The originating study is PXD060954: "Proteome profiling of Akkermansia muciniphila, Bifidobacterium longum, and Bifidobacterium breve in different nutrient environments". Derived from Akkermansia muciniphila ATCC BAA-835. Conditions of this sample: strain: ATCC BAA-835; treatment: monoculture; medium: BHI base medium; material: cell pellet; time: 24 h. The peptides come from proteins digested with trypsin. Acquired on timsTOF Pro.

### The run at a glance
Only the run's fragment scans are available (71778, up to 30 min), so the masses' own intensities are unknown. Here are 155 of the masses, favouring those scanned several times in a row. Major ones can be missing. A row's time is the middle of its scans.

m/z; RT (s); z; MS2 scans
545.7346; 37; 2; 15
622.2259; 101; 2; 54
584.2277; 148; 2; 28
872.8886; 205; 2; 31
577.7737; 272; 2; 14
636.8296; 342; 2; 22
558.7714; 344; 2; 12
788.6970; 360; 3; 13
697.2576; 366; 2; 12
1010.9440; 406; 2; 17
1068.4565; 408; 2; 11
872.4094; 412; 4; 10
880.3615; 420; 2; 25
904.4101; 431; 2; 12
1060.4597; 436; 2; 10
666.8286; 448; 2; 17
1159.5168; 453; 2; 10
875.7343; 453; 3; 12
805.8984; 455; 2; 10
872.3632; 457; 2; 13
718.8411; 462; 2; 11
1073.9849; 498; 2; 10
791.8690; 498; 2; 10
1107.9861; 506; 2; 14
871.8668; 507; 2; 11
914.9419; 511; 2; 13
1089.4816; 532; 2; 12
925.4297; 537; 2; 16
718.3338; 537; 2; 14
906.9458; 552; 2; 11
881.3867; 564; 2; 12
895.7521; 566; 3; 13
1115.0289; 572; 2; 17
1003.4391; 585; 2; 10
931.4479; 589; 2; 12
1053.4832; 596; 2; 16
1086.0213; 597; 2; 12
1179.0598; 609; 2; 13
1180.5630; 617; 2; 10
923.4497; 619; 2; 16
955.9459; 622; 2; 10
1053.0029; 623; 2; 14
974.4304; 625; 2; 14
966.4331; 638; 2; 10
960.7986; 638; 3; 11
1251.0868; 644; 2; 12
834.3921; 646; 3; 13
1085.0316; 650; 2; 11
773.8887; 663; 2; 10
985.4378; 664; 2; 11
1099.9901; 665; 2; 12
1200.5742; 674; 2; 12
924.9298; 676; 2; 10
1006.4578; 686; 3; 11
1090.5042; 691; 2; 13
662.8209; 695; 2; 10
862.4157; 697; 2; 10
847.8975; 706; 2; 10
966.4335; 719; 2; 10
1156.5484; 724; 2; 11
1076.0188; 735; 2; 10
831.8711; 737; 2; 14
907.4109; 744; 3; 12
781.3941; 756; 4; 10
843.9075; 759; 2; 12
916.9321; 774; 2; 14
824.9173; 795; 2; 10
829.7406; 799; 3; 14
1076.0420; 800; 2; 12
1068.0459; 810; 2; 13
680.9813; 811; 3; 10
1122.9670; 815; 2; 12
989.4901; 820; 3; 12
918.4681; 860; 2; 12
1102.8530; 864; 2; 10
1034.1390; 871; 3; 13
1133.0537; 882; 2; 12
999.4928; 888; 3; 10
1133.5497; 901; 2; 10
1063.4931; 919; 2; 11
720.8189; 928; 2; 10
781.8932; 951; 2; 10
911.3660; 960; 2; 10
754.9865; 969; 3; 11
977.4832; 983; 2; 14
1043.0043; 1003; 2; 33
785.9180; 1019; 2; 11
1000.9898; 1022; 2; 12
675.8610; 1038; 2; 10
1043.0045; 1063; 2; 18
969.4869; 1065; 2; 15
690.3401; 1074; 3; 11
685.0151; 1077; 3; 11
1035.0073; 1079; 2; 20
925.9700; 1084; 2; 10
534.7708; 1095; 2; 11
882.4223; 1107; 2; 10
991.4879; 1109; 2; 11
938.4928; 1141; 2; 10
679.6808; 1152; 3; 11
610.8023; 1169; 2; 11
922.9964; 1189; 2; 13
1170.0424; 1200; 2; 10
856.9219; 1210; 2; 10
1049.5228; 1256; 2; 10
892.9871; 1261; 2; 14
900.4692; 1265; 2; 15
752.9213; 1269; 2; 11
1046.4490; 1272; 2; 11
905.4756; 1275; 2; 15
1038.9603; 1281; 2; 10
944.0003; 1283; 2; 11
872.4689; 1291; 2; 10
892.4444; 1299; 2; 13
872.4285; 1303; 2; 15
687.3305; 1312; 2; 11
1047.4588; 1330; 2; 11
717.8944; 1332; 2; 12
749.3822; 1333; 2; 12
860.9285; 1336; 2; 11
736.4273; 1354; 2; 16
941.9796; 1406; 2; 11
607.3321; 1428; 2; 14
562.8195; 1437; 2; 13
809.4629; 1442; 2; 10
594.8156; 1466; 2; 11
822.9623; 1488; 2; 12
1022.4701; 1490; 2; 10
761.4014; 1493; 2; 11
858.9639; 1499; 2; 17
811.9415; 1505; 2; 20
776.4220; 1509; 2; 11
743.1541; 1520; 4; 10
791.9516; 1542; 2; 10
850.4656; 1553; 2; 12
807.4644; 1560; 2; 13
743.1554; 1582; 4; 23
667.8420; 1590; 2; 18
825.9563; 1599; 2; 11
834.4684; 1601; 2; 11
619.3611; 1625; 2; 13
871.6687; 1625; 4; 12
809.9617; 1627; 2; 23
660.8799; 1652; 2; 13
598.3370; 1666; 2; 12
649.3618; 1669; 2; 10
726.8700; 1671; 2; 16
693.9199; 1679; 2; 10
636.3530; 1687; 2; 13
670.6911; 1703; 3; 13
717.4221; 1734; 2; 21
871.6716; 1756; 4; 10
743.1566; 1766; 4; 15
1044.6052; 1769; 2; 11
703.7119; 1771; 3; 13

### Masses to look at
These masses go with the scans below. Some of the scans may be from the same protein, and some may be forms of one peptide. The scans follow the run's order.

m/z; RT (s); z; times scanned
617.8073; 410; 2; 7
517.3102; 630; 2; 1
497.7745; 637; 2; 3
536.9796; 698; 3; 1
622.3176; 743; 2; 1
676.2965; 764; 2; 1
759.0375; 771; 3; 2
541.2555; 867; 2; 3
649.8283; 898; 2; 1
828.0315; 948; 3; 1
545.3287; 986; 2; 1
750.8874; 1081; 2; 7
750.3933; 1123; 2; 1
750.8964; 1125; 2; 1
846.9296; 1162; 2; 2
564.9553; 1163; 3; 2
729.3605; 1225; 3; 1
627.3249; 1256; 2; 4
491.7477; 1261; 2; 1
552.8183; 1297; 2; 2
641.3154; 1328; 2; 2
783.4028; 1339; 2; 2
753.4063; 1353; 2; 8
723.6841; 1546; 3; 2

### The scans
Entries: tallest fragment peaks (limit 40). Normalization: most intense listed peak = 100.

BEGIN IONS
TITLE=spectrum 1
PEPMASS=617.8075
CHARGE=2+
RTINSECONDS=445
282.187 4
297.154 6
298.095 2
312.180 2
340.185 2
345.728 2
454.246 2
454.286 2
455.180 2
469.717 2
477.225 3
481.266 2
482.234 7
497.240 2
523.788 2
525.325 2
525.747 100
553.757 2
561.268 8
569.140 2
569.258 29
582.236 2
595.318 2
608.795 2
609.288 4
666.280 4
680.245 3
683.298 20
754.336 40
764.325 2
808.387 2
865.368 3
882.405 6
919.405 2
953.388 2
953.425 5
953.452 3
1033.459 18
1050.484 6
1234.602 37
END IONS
Top hit: LAPAQANPC(cam)HR (99%)
Source protein: Chloramphenicol acetyltransferase (Amuc_0333, B2UMW6)
Fragment assignments: {"297.154": "internal PAQ", "298.095": "internal C(cam)H", "312.180": "y2+", "455.180": "y3-NH3+", "477.225": "y8++", "482.234": "internal PAQAN", "525.747": "y9++", "561.268": "y10++", "569.258": "y4+", "608.795": "prec-H2O++", "609.288": "prec-NH3++", "666.280": "y5-NH3+", "683.298": "y5+", "754.336": "y6+", "865.368": "y7-NH3+", "882.405": "y7+", "953.425": "y8+", "1033.459": "y9-NH3+", "1050.484": "y9+", "1234.602": "prec+"}

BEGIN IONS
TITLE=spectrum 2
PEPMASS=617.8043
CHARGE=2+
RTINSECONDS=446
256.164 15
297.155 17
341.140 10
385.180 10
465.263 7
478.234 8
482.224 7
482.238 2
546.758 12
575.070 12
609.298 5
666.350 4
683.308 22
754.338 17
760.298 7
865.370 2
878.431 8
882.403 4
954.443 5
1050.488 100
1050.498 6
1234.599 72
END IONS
The same precursor as scan 1 and at about the same time. Recurring here: scan 1's y5+, y6+, y7+ and y9+.
Top hit: LAPAQANPC(cam)HR (90%)
Source protein: Chloramphenicol acetyltransferase (Amuc_0333, B2UMW6)
Fragment assignments: {"297.155": "internal PAQ", "385.180": "internal AQAN", "482.238": "internal PAQAN", "609.298": "prec-NH3++", "666.350": "b7+", "683.308": "y5+", "754.338": "y6+", "865.370": "y7-NH3+", "882.403": "y7+", "1050.488": "y9+"}

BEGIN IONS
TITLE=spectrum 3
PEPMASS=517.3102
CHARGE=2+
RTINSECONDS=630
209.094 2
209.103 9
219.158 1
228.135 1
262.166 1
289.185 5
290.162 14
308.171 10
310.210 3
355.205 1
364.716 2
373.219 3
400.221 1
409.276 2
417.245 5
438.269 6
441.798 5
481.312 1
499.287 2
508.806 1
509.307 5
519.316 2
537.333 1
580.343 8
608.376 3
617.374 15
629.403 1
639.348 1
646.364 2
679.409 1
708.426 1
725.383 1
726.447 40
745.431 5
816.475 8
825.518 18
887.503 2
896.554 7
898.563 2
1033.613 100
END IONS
Top hit: HAVPLVQAAK (99%)
Source protein: Chloramphenicol acetyltransferase (Amuc_0333, B2UMW6)
Fragment assignments: {"209.103": "b2+", "228.135": "internal VQ", "289.185": "y3+", "290.162": "b3-H2O+", "308.171": "b3+", "310.210": "internal VPL", "373.219": "b7++", "400.221": "y4-NH3+", "409.276": "internal VPLV", "417.245": "y4+", "438.269": "internal PLVQ", "499.287": "y5-NH3+", "509.307": "internal PLVQA", "580.343": "internal PLVQAA", "617.374": "b6+", "629.403": "y6+", "726.447": "y7+", "745.431": "b7+", "816.475": "b8+", "825.518": "y8+", "887.503": "b9+", "896.554": "y9+", "1033.613": "prec+"}

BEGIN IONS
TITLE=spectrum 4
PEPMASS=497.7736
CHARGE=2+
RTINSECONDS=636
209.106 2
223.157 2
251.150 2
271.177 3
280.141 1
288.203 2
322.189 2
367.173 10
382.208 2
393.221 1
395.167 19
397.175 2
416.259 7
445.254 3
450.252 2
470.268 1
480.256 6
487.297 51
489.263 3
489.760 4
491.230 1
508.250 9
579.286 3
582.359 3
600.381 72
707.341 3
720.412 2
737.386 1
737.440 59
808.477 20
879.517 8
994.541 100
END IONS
Top hit: DAAHIAQLR (99%)
Source protein: Pyruvate kinase (Amuc_0431, B2UNF7)
Fragment assignments: {"223.157": "internal HI-CO", "251.150": "internal HI", "271.177": "y2-NH3+", "280.141": "internal AAH", "288.203": "y2+", "322.189": "internal AHI", "367.173": "a4+", "393.221": "internal AAHI", "395.167": "b4+", "416.259": "y3+", "470.268": "y4-NH3+", "480.256": "a5+", "487.297": "y4+", "489.263": "prec-NH3++", "508.250": "b5+", "579.286": "b6+", "600.381": "y5+", "707.341": "b7+", "720.412": "y6-NH3+", "737.440": "y6+", "808.477": "y7+", "879.517": "y8+", "994.541": "prec+"}

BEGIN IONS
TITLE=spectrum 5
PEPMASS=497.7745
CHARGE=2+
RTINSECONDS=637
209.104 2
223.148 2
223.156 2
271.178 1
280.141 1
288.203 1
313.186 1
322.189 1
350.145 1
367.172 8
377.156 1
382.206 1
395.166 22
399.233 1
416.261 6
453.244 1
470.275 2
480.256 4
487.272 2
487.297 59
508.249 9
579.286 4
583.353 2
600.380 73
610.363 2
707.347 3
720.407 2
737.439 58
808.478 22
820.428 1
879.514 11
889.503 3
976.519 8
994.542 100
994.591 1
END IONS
The same precursor as scan 4 and at about the same time. The peaks in common include scan 4's b7+, y2+, y3+, y4+, y5+, y6+, y7+ and y8+.
Top hit: DAAHIAQLR (99%)
Source protein: Pyruvate kinase (Amuc_0431, B2UNF7)
Fragment assignments: {"209.104": "internal AH", "271.178": "y2-NH3+", "280.141": "internal AAH", "288.203": "y2+", "313.186": "internal IAQ", "322.189": "internal AHI", "367.172": "a4+", "377.156": "b4-H2O+", "395.166": "b4+", "399.233": "y3-NH3+", "416.261": "y3+", "470.275": "y4-NH3+", "480.256": "a5+", "487.297": "y4+", "508.249": "b5+", "579.286": "b6+", "583.353": "y5-NH3+", "600.380": "y5+", "707.347": "b7+", "720.407": "y6-NH3+", "737.439": "y6+", "808.478": "y7+", "820.428": "b8+", "879.514": "y8+", "994.542": "prec+"}

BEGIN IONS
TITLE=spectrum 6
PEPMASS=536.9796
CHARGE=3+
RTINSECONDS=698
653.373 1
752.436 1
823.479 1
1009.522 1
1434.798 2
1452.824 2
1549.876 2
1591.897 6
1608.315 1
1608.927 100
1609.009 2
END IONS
Top hit: RGLAATQAAVLRPER (60%)
Source protein: Pyruvate kinase (Amuc_0431, B2UNF7), if the peptide is right
Fragment assignments: {"653.373": "y5-NH3+", "752.436": "y6-NH3+", "823.479": "y7-NH3+", "1434.798": "b14+", "1452.824": "y14+", "1608.927": "prec+"}

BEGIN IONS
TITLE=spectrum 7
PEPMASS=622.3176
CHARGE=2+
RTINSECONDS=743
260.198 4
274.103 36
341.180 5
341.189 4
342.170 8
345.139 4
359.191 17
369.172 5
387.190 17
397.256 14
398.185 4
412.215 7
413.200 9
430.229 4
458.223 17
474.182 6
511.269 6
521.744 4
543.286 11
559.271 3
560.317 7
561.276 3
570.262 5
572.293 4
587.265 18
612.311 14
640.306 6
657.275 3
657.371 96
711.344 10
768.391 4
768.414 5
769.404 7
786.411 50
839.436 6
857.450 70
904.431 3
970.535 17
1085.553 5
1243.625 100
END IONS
Top hit: TGDLAEPYHLK (99%)
Source protein: Pyruvate kinase (Amuc_0431, B2UNF7)
Fragment assignments: {"260.198": "y2+", "274.103": "b3+", "359.191": "a4+", "369.172": "b4-H2O+", "387.190": "b4+", "397.256": "y3+", "430.229": "a5+", "458.223": "b5+", "511.269": "internal PYHL", "543.286": "y9++", "559.271": "a6+", "560.317": "y4+", "587.265": "b6+", "657.371": "y5+", "786.411": "y6+", "839.436": "y7-H2O+", "857.450": "y7+", "970.535": "y8+", "1085.553": "y9+", "1243.625": "prec+"}

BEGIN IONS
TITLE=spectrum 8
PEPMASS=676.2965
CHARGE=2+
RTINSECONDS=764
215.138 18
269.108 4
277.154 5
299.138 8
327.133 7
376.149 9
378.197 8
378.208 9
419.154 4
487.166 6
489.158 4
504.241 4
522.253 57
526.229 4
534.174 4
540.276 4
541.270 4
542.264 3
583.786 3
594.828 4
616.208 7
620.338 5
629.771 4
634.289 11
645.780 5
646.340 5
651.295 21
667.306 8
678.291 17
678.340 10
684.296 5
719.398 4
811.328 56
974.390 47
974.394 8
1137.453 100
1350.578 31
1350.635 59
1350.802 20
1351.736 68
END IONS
Top hit: TIYYC(cam)EPYDK (99%)
Source protein: CMP/dCMP deaminase zinc-binding (Amuc_0340, B2UMX3)
Fragment assignments: {"215.138": "b2+", "277.154": "internal IY", "299.138": "internal YY-CO", "327.133": "internal YY", "376.149": "internal PYD", "378.197": "b3+", "487.166": "internal YYC(cam)", "504.241": "y4-H2O+", "522.253": "y4+", "541.270": "b4+", "616.208": "internal YYC(cam)E", "651.295": "y5+", "811.328": "y6+", "974.394": "y7+", "1137.453": "y8+"}

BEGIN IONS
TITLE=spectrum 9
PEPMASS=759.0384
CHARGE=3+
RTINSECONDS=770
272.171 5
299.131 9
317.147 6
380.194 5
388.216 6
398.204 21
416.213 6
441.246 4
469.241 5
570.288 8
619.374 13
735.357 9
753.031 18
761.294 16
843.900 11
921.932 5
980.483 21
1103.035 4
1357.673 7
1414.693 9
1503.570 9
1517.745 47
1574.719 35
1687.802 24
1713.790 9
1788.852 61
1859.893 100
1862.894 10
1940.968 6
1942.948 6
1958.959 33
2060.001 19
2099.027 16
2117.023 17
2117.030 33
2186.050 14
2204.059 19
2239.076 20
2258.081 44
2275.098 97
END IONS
Top hit: ASGTVATIC(cam)GHDGDDAKPYLVK (99%)
Source protein: Type II toxin-antitoxin system HicA family toxin (Amuc_1362, B2UKR3)
Fragment assignments: {"299.131": "b4-H2O+", "317.147": "b4+", "388.216": "a5+", "398.204": "b5-H2O+", "416.213": "b5+", "469.241": "b6-H2O+", "570.288": "b7-H2O+", "619.374": "y5+", "735.357": "y21+++", "753.031": "prec-H2O+++", "921.932": "y17-NH3++", "1357.673": "y12+", "1414.693": "y13+", "1574.719": "y14+", "1687.802": "y15+", "1788.852": "y16+", "1859.893": "y17+", "1958.959": "y18+", "2060.001": "y19+", "2099.027": "y20-H2O+", "2117.030": "y20+", "2186.050": "y21-H2O+", "2204.059": "y21+", "2275.098": "prec+"}

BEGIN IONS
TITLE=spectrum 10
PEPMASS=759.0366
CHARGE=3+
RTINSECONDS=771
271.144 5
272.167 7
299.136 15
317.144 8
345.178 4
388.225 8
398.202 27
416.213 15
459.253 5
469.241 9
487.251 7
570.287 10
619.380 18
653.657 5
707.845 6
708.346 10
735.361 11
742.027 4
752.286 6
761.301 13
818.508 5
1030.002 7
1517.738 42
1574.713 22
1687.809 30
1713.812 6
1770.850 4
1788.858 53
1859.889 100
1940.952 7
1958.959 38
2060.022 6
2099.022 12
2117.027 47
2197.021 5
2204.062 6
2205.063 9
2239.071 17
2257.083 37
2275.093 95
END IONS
The same precursor as scan 9 and at about the same time. Recurring here: that scan's y15+, y16+, y17+, y18+, y19+, y20+, y21+ and y21+++.
Top hit: ASGTVATIC(cam)GHDGDDAKPYLVK (99%)
Source protein: Type II toxin-antitoxin system HicA family toxin (Amuc_1362, B2UKR3)
Fragment assignments: {"299.136": "b4-H2O+", "317.144": "b4+", "345.178": "internal SGTV", "398.202": "b5-H2O+", "416.213": "b5+", "459.253": "a6+", "469.241": "b6-H2O+", "487.251": "b6+", "570.287": "b7-H2O+", "619.380": "y5+", "707.845": "y13++", "708.346": "y13++ iso1", "735.361": "y21+++", "818.508": "y7+", "1574.713": "y14+", "1687.809": "y15+", "1770.850": "y16-H2O+", "1788.858": "y16+", "1859.889": "y17+", "1940.952": "y18-H2O+", "1958.959": "y18+", "2060.022": "y19+", "2099.022": "y20-H2O+", "2117.027": "y20+", "2204.062": "y21+", "2205.063": "y21+ iso1", "2275.093": "prec+"}

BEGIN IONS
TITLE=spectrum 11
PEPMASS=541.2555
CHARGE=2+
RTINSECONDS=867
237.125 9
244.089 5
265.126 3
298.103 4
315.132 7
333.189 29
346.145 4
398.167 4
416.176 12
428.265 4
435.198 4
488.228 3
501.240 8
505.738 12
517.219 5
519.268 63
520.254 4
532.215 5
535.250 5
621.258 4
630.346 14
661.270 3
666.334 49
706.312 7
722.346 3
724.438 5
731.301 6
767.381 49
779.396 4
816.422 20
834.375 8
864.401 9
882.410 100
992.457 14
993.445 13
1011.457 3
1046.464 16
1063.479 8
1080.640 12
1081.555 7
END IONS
Top hit: AQDTFWASR (99%)
Source protein: CMP/dCMP deaminase zinc-binding (Amuc_0340, B2UMX3)
Fragment assignments: {"298.103": "b3-NH3+", "315.132": "b3+", "333.189": "y3+", "398.167": "b4-H2O+", "416.176": "b4+", "505.738": "y8++", "519.268": "y4+", "666.334": "y5+", "767.381": "y6+", "864.401": "y7-H2O+", "882.410": "y7+", "992.457": "y8-H2O+", "993.445": "y8-NH3+"}

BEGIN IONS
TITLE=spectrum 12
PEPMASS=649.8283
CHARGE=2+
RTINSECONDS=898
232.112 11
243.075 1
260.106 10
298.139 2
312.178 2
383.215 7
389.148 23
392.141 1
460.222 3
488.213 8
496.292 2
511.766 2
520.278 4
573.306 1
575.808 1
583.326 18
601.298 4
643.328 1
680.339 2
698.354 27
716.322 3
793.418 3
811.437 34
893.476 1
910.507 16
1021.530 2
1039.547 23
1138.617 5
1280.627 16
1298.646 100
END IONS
Top hit: C(cam)VEVLDSIAHR (99%)
Source protein: Pyruvate kinase (Amuc_0431, B2UNF7)
Fragment assignments: {"232.112": "a2+", "260.106": "b2+", "312.178": "y2+", "383.215": "y3+", "389.148": "b3+", "460.222": "a4+", "488.213": "b4+", "496.292": "y4+", "511.766": "y9-NH3++", "520.278": "y9++", "573.306": "a5+", "583.326": "y5+", "601.298": "b5+", "680.339": "y6-H2O+", "698.354": "y6+", "716.322": "b6+", "793.418": "y7-H2O+", "811.437": "y7+", "893.476": "y8-NH3+", "910.507": "y8+", "1021.530": "y9-H2O+", "1039.547": "y9+", "1138.617": "y10+", "1298.646": "prec+"}

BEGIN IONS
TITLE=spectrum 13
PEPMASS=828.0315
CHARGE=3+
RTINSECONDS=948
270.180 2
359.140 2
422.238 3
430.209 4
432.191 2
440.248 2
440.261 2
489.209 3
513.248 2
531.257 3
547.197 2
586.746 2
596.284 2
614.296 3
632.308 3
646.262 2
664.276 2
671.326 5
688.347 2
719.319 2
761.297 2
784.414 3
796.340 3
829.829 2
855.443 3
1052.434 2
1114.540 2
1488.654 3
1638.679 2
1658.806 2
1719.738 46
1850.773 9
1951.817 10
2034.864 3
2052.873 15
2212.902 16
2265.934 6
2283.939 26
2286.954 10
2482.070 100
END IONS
Top hit: VVAC(cam)TTMPC(cam)TSC(cam)MQALC(cam)AHGVK (99%)
Source protein: CMP/dCMP deaminase zinc-binding (Amuc_0340, B2UMX3)
Fragment assignments: {"270.180": "b3+", "430.209": "b4+", "432.191": "internal VAC(cam)T", "440.261": "y4+", "513.248": "b5-H2O+", "531.257": "b5+", "614.296": "b6-H2O+", "632.308": "b6+", "671.326": "y6+", "784.414": "y7+", "855.443": "y8+", "1114.540": "y10+", "1719.738": "y15+", "1850.773": "y16+", "1951.817": "y17+", "2034.864": "y18-H2O+", "2052.873": "y18+", "2212.902": "y19+", "2265.934": "y20-H2O+", "2283.939": "y20+", "2482.070": "prec+"}

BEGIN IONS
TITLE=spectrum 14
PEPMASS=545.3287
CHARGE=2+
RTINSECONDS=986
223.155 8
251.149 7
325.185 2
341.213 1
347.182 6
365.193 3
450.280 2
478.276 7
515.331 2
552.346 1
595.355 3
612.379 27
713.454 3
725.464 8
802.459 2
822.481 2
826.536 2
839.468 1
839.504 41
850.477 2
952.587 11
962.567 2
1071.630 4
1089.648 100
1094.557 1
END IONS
Top hit: HINLPGVALR (99%)
Source protein: Pyruvate kinase (Amuc_0431, B2UNF7)
Fragment assignments: {"223.155": "a2+", "251.149": "b2+", "325.185": "internal NLP", "347.182": "b3-H2O+", "365.193": "b3+", "450.280": "a4+", "478.276": "b4+", "515.331": "y5+", "595.355": "y6-NH3+", "612.379": "y6+", "725.464": "y7+", "802.459": "b8+", "822.481": "y8-NH3+", "839.504": "y8+", "952.587": "y9+", "1089.648": "prec+"}

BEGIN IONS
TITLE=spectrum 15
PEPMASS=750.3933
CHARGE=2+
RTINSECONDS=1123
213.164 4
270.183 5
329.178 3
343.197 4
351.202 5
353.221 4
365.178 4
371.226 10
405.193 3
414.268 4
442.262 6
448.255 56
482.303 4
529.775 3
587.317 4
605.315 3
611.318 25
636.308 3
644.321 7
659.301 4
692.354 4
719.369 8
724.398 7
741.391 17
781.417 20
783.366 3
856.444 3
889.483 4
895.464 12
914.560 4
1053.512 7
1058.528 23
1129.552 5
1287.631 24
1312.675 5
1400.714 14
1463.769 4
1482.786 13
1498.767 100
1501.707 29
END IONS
Top hit: VIGTAYNGLYPGFK (99%)
Source protein: CMP/dCMP deaminase zinc-binding (Amuc_0340, B2UMX3)
Fragment assignments: {"270.183": "b3+", "343.197": "internal IGTA", "351.202": "y3+", "353.221": "b4-H2O+", "371.226": "b4+", "414.268": "a5+", "442.262": "b5+", "448.255": "y4+", "529.775": "y9++", "587.317": "b6-H2O+", "611.318": "y5+", "644.321": "y12++", "692.354": "y13-NH3++", "719.369": "b7+", "724.398": "y6+", "741.391": "prec-H2O++", "781.417": "y7+", "889.483": "b9+", "895.464": "y8+", "1058.528": "y9+", "1129.552": "y10+", "1287.631": "y12+", "1400.714": "y13+"}

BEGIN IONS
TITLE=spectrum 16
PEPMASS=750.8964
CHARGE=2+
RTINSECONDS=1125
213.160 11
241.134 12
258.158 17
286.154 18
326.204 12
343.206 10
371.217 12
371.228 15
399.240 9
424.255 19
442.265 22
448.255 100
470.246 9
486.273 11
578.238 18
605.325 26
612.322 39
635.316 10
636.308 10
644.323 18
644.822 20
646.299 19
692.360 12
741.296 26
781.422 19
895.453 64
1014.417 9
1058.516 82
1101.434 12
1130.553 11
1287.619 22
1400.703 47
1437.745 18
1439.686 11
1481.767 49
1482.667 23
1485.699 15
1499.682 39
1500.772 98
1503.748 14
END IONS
Top hit: VIGTAYNGLYPGFK selected as M+1 (99%)
Source protein: CMP/dCMP deaminase zinc-binding (Amuc_0340, B2UMX3)
Fragment assignments: {"213.160": "b2+", "371.228": "b4+", "424.255": "b5-H2O+", "442.265": "b5+", "448.255": "y4+", "605.325": "b6+", "635.316": "y12-H2O++", "644.323": "y12++", "644.822": "y12++ iso1", "692.360": "y13-NH3++", "781.422": "y7+", "895.453": "y8+", "1058.516": "y9+", "1287.619": "y12+", "1400.703": "y13+"}

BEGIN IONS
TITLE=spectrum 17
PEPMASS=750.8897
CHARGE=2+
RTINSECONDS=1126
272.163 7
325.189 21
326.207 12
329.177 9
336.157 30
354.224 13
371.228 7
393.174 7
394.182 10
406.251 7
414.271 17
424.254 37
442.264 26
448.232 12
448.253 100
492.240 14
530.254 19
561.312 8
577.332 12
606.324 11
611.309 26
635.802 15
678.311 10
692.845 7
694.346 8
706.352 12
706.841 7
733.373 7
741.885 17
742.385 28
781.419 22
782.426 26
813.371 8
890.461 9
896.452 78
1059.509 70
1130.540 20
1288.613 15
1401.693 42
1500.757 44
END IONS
Relative to scan 15, this peptide measures about 0.99 Da heavier. Recurring here: scan 15's b4+, b5+, y4+, y5+ and y7+. Moved by the same mass: that scan's b9+ to 890.461, y8+ to 896.452, y9+ to 1059.509, y10+ to 1130.540, y12+ to 1288.613.
Top hit: VIGTAYN(deam)GLYPGFK (99%)
Source protein: CMP/dCMP deaminase zinc-binding (Amuc_0340, B2UMX3)
Fragment assignments: {"371.228": "b4+", "393.174": "internal GTAY", "414.271": "a5+", "424.254": "b5-H2O+", "442.264": "b5+", "448.253": "y4+", "530.254": "y9++", "611.309": "y5+", "635.802": "y12-H2O++", "692.845": "y13-NH3++", "741.885": "prec-H2O++", "742.385": "prec-NH3++", "781.419": "y7+", "890.461": "b9+", "896.452": "y8+", "1059.509": "y9+", "1130.540": "y10+", "1288.613": "y12+", "1401.693": "y13+", "1500.757": "prec+"}

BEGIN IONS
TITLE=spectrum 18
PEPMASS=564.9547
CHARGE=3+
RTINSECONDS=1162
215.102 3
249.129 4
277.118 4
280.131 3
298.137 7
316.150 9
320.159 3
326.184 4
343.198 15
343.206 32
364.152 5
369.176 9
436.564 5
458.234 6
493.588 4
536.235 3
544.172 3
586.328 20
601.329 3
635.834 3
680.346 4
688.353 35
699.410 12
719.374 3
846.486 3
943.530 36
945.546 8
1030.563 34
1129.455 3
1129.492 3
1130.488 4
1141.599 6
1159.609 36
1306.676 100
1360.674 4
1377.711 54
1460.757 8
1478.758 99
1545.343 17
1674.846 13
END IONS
Top hit: DVTAFESPFLKDPAR (99%)
Source protein: Pyruvate kinase (Amuc_0431, B2UNF7)
Fragment assignments: {"215.102": "b2+", "277.118": "internal FE", "298.137": "b3-H2O+", "316.150": "b3+", "320.159": "internal TAF", "326.184": "y3-NH3+", "343.206": "y3+", "369.176": "b4-H2O+", "458.234": "y4+", "493.588": "y13+++", "586.328": "y5+", "601.329": "internal PFLKD", "680.346": "y12-H2O++", "699.410": "y6+", "846.486": "y7+", "943.530": "y8+", "1030.563": "y9+", "1141.599": "y10-H2O+", "1159.609": "y10+", "1306.676": "y11+", "1360.674": "y12-NH3+", "1377.711": "y12+", "1460.757": "y13-H2O+", "1478.758": "y13+"}

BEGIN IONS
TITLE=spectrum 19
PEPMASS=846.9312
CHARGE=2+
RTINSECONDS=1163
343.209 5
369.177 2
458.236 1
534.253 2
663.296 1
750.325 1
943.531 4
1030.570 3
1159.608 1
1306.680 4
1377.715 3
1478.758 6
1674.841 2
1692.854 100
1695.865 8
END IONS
Same neutral mass as scan 18, in a different charge state and at about the same time. Recurring here: that scan's y3+, y4+, y8+, y9+, y10+, y11+, y12+ and y13+.
Top hit: DVTAFESPFLKDPAR (99%)
Source protein: Pyruvate kinase (Amuc_0431, B2UNF7)
Fragment assignments: {"343.209": "y3+", "369.177": "b4-H2O+", "458.236": "y4+", "534.253": "b5+", "663.296": "b6+", "750.325": "b7+", "943.531": "y8+", "1030.570": "y9+", "1159.608": "y10+", "1306.680": "y11+", "1377.715": "y12+", "1478.758": "y13+", "1692.854": "prec+"}

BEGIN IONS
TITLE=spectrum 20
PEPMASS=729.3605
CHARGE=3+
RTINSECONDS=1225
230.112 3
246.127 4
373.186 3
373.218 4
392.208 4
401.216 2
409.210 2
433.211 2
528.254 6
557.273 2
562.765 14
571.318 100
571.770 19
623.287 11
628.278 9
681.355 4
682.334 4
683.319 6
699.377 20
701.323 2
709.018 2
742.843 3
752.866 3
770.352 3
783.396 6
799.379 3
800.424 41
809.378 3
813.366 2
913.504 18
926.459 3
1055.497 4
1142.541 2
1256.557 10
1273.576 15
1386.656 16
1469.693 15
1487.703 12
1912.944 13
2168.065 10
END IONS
Top hit: C(cam)IVATHMLESMITQPTPTR (99%)
Source protein: Pyruvate kinase (Amuc_0431, B2UNF7)
Fragment assignments: {"230.112": "internal TQ", "246.127": "a2+", "373.186": "b3+", "373.218": "y3+", "392.208": "y7-NH3++", "433.211": "internal SMIT", "528.254": "b9++", "562.765": "b10-H2O++", "571.318": "y5+", "571.770": "b10++", "628.278": "b11-H2O++", "682.334": "b6+", "699.377": "y6+", "752.866": "y13++", "783.396": "y7-NH3+", "799.379": "b14-H2O++", "800.424": "y7+", "813.366": "b7+", "913.504": "y8+", "926.459": "b8+", "1055.497": "b9+", "1142.541": "b10+", "1273.576": "b11+", "1386.656": "b12+", "1469.693": "b13-H2O+", "1487.703": "b13+", "1912.944": "y17+"}

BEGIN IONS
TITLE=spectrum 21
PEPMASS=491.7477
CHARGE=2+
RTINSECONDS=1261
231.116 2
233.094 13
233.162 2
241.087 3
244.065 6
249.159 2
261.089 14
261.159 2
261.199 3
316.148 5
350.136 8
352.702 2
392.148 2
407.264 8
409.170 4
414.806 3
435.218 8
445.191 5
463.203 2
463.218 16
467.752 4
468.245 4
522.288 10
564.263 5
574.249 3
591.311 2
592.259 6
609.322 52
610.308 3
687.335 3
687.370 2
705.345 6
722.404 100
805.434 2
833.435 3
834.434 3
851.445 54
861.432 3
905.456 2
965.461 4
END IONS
Top hit: MELSDFLK (99%)
Source protein: Chloramphenicol acetyltransferase (Amuc_0333, B2UMW6)
Fragment assignments: {"233.094": "a2+", "233.162": "internal FL-CO", "261.089": "b2+", "261.159": "internal FL", "316.148": "internal LSD", "350.136": "internal SDF", "352.702": "y6-H2O++", "407.264": "y3+", "445.191": "internal ELSD", "463.218": "internal LSDF", "522.288": "y4+", "591.311": "y5-H2O+", "609.322": "y5+", "722.404": "y6+", "833.435": "y7-H2O+", "851.445": "y7+"}

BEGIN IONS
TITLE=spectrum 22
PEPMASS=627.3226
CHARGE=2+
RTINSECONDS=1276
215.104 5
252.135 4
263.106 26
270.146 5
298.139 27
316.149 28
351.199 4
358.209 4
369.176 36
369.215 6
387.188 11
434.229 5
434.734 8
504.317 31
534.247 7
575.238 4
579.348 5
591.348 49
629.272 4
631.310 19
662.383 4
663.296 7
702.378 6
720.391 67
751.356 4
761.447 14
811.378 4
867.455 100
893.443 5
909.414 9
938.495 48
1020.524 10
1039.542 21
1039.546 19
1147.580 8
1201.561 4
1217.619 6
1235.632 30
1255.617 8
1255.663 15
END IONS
Against scan 18, this peptide measures about 439.21 Da lighter. The peaks in common include scan 18's b2+ and b3+. Moved by the same mass: scan 18's y8+ to 504.317 (y4+ here), y9+ to 591.348 (y5+ here), y10+ to 720.391 (y6+ here), y11+ to 867.455 (y7+ here), y12+ to 938.495 (y8+ here).
Top hit: DVTAFESPFLK (99%)
Source protein: Pyruvate kinase (Amuc_0431, B2UNF7)
Fragment assignments: {"215.104": "b2+", "298.139": "b3-H2O+", "316.149": "b3+", "358.209": "internal PFL", "369.176": "b4-H2O+", "387.188": "b4+", "434.229": "y7++", "504.317": "y4+", "534.247": "b5+", "591.348": "y5+", "663.296": "b6+", "702.378": "y6-H2O+", "720.391": "y6+", "867.455": "y7+", "938.495": "y8+", "1039.546": "y9+"}

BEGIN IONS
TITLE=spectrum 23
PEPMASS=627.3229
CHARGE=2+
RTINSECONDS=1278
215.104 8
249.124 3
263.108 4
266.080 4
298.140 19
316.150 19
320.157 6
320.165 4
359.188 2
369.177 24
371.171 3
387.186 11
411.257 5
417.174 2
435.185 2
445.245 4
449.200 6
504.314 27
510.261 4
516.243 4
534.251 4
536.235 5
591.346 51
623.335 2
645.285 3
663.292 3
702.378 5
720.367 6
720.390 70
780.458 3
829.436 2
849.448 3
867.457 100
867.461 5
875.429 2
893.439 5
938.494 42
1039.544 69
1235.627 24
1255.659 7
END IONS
Same precursor as scan 22 and at about the same time. The peaks in common include that scan's b5+, b6+, y4+, y5+, y6+, y7+, y8+ and y9+.
Top hit: DVTAFESPFLK (99%)
Source protein: Pyruvate kinase (Amuc_0431, B2UNF7)
Fragment assignments: {"215.104": "b2+", "298.140": "b3-H2O+", "316.150": "b3+", "320.157": "internal TAF", "369.177": "b4-H2O+", "387.186": "b4+", "435.185": "internal AFES", "445.245": "internal SPFL", "449.200": "internal TAFE", "504.314": "y4+", "516.243": "b5-H2O+", "534.251": "b5+", "591.346": "y5+", "645.285": "b6-H2O+", "663.292": "b6+", "702.378": "y6-H2O+", "720.390": "y6+", "849.448": "y7-H2O+", "867.461": "y7+", "938.494": "y8+", "1039.544": "y9+"}

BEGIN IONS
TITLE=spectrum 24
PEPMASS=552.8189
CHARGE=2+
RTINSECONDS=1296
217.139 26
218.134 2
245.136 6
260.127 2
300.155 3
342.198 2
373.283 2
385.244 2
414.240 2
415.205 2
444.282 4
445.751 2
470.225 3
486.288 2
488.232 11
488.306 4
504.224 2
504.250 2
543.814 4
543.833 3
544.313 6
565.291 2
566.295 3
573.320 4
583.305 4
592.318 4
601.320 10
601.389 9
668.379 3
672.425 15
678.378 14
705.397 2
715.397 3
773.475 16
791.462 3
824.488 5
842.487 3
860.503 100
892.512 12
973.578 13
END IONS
Top hit: MISTALDLLK (99%)
Source protein: Pyruvate kinase (Amuc_0431, B2UNF7)
Fragment assignments: {"217.139": "a2+", "245.136": "b2+", "300.155": "internal ALD", "342.198": "internal LDL", "373.283": "y3+", "415.205": "b4-H2O+", "488.306": "y4+", "504.250": "b5+", "543.814": "prec-H2O++", "544.313": "prec-NH3++", "601.389": "y5+", "672.425": "y6+", "773.475": "y7+", "842.487": "y8-H2O+", "860.503": "y8+", "973.578": "y9+"}
Further peaks fit a co-eluting peptide: VLTLFSPISK, 2+, precursor 552.83. Ions: y4+ 444.282, y6+ 678.378, y7+ 791.462, y8+ 892.512

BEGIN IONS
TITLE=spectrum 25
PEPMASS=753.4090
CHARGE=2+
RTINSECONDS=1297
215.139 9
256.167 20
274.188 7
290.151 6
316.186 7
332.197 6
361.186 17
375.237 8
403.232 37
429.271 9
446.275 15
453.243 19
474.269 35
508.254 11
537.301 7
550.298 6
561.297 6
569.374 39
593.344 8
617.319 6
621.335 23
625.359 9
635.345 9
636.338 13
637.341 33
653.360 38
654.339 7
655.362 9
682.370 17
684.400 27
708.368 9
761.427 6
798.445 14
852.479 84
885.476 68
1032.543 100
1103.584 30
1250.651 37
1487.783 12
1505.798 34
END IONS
Top hit: AAIFAFSNDPVVVR (99%)
Source protein: Pyruvate kinase (Amuc_0431, B2UNF7)
Fragment assignments: {"256.167": "b3+", "274.188": "y2+", "332.197": "internal AIF", "375.237": "a4+", "403.232": "b4+", "446.275": "a5+", "474.269": "b5+", "569.374": "y5+", "593.344": "a6+", "617.319": "y11-NH3++", "621.335": "b6+", "682.370": "y12++", "684.400": "y6+", "708.368": "b7+", "798.445": "y7+", "885.476": "y8+", "1032.543": "y9+", "1103.584": "y10+", "1250.651": "y11+", "1505.798": "prec+"}

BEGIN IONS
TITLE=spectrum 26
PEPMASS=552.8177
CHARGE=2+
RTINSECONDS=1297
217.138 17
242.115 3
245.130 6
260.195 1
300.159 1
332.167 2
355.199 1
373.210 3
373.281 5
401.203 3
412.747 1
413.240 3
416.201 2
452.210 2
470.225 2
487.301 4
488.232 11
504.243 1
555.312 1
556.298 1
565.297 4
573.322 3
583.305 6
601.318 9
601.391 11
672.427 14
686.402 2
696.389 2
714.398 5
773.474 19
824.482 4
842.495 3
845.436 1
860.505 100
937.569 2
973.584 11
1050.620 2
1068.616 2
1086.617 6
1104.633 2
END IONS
Same precursor as scan 24 and at about the same time. The peaks in common include that scan's b2+, b5+, y3+, y5+, y6+, y7+, y8+ and y9+.
Top hit: MISTALDLLK (99%)
Source protein: Pyruvate kinase (Amuc_0431, B2UNF7)
Fragment assignments: {"217.138": "a2+", "245.130": "b2+", "260.195": "y2+", "332.167": "b3+", "373.281": "y3+", "401.203": "internal TALD", "413.240": "internal ALDL", "487.301": "y9++", "504.243": "b5+", "601.391": "y5+", "672.427": "y6+", "773.474": "y7+", "842.495": "y8-H2O+", "845.436": "b8+", "860.505": "y8+", "973.584": "y9+", "1104.633": "prec+"}

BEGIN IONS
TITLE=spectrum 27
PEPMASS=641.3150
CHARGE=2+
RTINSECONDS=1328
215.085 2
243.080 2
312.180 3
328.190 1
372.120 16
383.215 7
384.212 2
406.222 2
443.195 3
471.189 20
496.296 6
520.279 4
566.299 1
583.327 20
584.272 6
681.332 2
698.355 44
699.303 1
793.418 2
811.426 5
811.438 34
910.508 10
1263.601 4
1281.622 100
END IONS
Compared with scan 12, the neutral mass is about 17.03 Da lighter. Shared peaks include that scan's y2+, y3+, y4+, y5+, y6+, y7+, y8+ and y9++. Shifted by that mass: scan 12's b2+ to 243.080, b3+ to 372.120, b4+ to 471.189, b5+ to 584.272, b6+ to 699.303.
Top hit: C(pyrocam)VEVLDSIAHR (75%)
Source protein: Pyruvate kinase (Amuc_0431, B2UNF7), if the peptide is right
Fragment assignments: {"215.085": "a2+", "243.080": "b2+", "312.180": "y2+", "372.120": "b3+", "383.215": "y3+", "406.222": "y7++", "443.195": "a4+", "471.189": "b4+", "496.296": "y4+", "520.279": "y9++", "566.299": "y5-NH3+", "583.327": "y5+", "584.272": "b5+", "681.332": "y6-NH3+", "698.355": "y6+", "699.303": "b6+", "793.418": "y7-H2O+", "811.438": "y7+", "910.508": "y8+", "1281.622": "prec+"}

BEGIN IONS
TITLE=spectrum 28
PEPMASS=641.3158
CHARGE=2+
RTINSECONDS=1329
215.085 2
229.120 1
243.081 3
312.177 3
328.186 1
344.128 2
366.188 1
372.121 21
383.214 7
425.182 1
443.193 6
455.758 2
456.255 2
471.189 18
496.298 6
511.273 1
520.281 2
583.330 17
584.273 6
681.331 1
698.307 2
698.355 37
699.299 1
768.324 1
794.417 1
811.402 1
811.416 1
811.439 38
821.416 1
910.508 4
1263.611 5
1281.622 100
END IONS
Compared with scan 12, the neutral mass is about 17.03 Da lighter. Recurring here: scan 12's y2+, y3+, y4+, y5+, y6+, y7+, y8+ and y9++. Shifted by that mass: that scan's b2+ to 243.081, b3+ to 372.121, b4+ to 471.189, b5+ to 584.273, b6+ to 699.299.
Top hit: C(pyrocam)VEVLDSIAHR (75%)
Source protein: Pyruvate kinase (Amuc_0431, B2UNF7), if the peptide is right
Fragment assignments: {"215.085": "a2+", "243.081": "b2+", "312.177": "y2+", "328.186": "internal VEV", "344.128": "a3+", "366.188": "y3-NH3+", "372.121": "b3+", "383.214": "y3+", "443.193": "a4+", "455.758": "y8++", "456.255": "y8++ iso1", "471.189": "b4+", "496.298": "y4+", "511.273": "y9-H2O++", "520.281": "y9++", "583.330": "y5+", "584.273": "b5+", "681.331": "y6-NH3+", "698.355": "y6+", "699.299": "b6+", "768.324": "b7-H2O+", "794.417": "y7-NH3+", "811.439": "y7+", "910.508": "y8+", "1281.622": "prec+"}

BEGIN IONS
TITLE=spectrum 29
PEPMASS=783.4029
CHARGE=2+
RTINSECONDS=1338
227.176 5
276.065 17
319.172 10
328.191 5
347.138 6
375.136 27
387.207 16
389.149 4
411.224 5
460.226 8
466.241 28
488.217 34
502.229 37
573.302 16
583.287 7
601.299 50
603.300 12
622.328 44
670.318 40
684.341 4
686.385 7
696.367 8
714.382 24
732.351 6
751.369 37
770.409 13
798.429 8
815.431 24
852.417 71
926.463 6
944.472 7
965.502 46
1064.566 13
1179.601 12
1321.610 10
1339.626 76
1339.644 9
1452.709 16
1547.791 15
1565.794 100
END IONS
Top hit: LIC(cam)DVLTEGVFGSR (99%)
Source protein: Pyruvate kinase (Amuc_0431, B2UNF7)
Fragment assignments: {"227.176": "b2+", "276.065": "internal C(cam)D", "319.172": "y3+", "387.207": "b3+", "389.149": "internal IC(cam)D", "466.241": "y4+", "488.217": "internal IC(cam)DV", "502.229": "b4+", "573.302": "a5+", "583.287": "b5-H2O+", "601.299": "b5+", "622.328": "y6+", "670.318": "y12++", "686.385": "a6+", "696.367": "b6-H2O+", "714.382": "b6+", "751.369": "y7+", "815.431": "b7+", "852.417": "y8+", "926.463": "b8-H2O+", "944.472": "b8+", "965.502": "y9+", "1064.566": "y10+", "1179.601": "y11+", "1321.610": "y12-H2O+", "1339.626": "y12+", "1452.709": "y13+", "1565.794": "prec+"}

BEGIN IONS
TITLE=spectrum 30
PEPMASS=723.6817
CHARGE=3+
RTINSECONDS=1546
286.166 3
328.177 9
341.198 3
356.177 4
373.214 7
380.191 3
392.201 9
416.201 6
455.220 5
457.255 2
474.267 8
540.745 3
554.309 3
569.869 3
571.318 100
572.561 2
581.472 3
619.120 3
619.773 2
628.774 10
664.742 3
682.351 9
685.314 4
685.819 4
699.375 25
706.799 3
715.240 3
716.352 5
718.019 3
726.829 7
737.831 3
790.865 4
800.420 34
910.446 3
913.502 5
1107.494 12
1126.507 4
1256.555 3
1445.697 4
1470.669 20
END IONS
Top hit: C(pyrocam)IVATHMLESMITQPTPTR (35%)
Source protein: Pyruvate kinase (Amuc_0431, B2UNF7), if the peptide is right
Fragment assignments: {"286.166": "y5++", "373.214": "y3+", "392.201": "y7-NH3++", "455.220": "b8++", "457.255": "y8++", "474.267": "y4+", "571.318": "y5+", "619.773": "b11-H2O++", "628.774": "b11++", "682.351": "y6-NH3+", "685.314": "b12++", "685.819": "b12++ iso1", "699.375": "y6+", "718.019": "prec-NH3+++", "726.829": "b13-H2O++", "790.865": "b14-H2O++", "800.420": "y7+", "913.502": "y8+", "1107.494": "b10-H2O+", "1256.555": "b11+", "1470.669": "b13+"}

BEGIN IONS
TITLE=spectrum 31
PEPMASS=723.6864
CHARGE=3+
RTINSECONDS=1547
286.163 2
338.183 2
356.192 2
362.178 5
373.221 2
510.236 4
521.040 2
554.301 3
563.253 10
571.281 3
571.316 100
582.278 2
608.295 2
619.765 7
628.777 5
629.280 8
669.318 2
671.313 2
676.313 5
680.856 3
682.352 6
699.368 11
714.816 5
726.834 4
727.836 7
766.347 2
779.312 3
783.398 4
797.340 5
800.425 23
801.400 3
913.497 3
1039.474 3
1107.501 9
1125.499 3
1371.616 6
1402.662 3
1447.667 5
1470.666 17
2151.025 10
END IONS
Top hit: C(pyrocam)IVATHMLESMITQPTPTR (35%)
Source protein: Pyruvate kinase (Amuc_0431, B2UNF7), if the peptide is right
Fragment assignments: {"286.163": "y5++", "356.192": "y3-NH3+", "373.221": "y3+", "510.236": "b5-H2O+", "554.301": "y5-NH3+", "563.253": "b10++", "571.316": "y5+", "619.765": "b11-H2O++", "628.777": "b11++", "629.280": "b11++ iso1", "676.313": "b12-H2O++", "682.352": "y6-NH3+", "699.368": "y6+", "726.834": "b13-H2O++", "783.398": "y7-NH3+", "800.425": "y7+", "913.497": "y8+", "1107.501": "b10-H2O+", "1125.499": "b10+", "1470.666": "b13+"}

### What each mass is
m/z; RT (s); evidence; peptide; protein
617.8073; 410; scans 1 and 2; LAPAQANPC(cam)HR; Chloramphenicol acetyltransferase (B2UMW6)
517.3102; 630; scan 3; HAVPLVQAAK; Chloramphenicol acetyltransferase (B2UMW6)
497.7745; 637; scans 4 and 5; DAAHIAQLR; Pyruvate kinase (B2UNF7)
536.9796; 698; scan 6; RGLAATQAAVLRPER (uncertain); Pyruvate kinase (B2UNF7), if the peptide is right
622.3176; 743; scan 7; TGDLAEPYHLK; Pyruvate kinase (B2UNF7)
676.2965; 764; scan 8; TIYYC(cam)EPYDK; CMP/dCMP deaminase zinc-binding (B2UMX3)
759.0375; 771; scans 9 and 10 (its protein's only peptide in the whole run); ASGTVATIC(cam)GHDGDDAKPYLVK; Type II toxin-antitoxin system HicA family toxin (B2UKR3) (rests on one peptide)
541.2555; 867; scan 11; AQDTFWASR; CMP/dCMP deaminase zinc-binding (B2UMX3)
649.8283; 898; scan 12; C(cam)VEVLDSIAHR; Pyruvate kinase (B2UNF7)
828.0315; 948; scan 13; VVAC(cam)TTMPC(cam)TSC(cam)MQALC(cam)AHGVK; CMP/dCMP deaminase zinc-binding (B2UMX3)
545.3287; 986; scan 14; HINLPGVALR; Pyruvate kinase (B2UNF7)
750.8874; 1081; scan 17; VIGTAYN(deam)GLYPGFK; CMP/dCMP deaminase zinc-binding (B2UMX3)
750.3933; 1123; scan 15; VIGTAYNGLYPGFK; CMP/dCMP deaminase zinc-binding (B2UMX3)
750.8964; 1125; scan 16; VIGTAYNGLYPGFK selected as M+1; CMP/dCMP deaminase zinc-binding (B2UMX3)
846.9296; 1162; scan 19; DVTAFESPFLKDPAR; Pyruvate kinase (B2UNF7)
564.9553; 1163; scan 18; DVTAFESPFLKDPAR; Pyruvate kinase (B2UNF7)
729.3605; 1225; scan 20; C(cam)IVATHMLESMITQPTPTR; Pyruvate kinase (B2UNF7)
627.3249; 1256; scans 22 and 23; DVTAFESPFLK; Pyruvate kinase (B2UNF7)
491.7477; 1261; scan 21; MELSDFLK; Chloramphenicol acetyltransferase (B2UMW6)
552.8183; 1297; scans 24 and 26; MISTALDLLK; Pyruvate kinase (B2UNF7)
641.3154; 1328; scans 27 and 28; C(pyrocam)VEVLDSIAHR (uncertain); Pyruvate kinase (B2UNF7), if the peptide is right
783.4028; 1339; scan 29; LIC(cam)DVLTEGVFGSR; Pyruvate kinase (B2UNF7)
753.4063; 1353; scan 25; AAIFAFSNDPVVVR; Pyruvate kinase (B2UNF7)
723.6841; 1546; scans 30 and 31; C(pyrocam)IVATHMLESMITQPTPTR (only a guess); Pyruvate kinase (B2UNF7), if the peptide is right

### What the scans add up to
- Scans 1, 2, 3 and 21: 3 peptides of Chloramphenicol acetyltransferase (Amuc_0333, B2UMW6). These scans cover residues 104-132 of its 211 residues.
- Scans 4, 5, 7, 12, 14, 18, 19, 20, 22, 23, 24, 25, 26 and 29: 10 peptides of Pyruvate kinase (Amuc_0431, B2UNF7). These scans cover residues 80-90, 146-159, 161-170, 200-208, 277-295, 327-337, 396-409 and 416-440 of its 473 residues. Scans 6, 27, 28, 30 and 31 may belong here too.
- Scans 8, 11, 13, 15, 16 and 17: 4 peptides of CMP/dCMP deaminase zinc-binding (Amuc_0340, B2UMX3). These scans cover residues 45-67 and 92-123 of its 155 residues.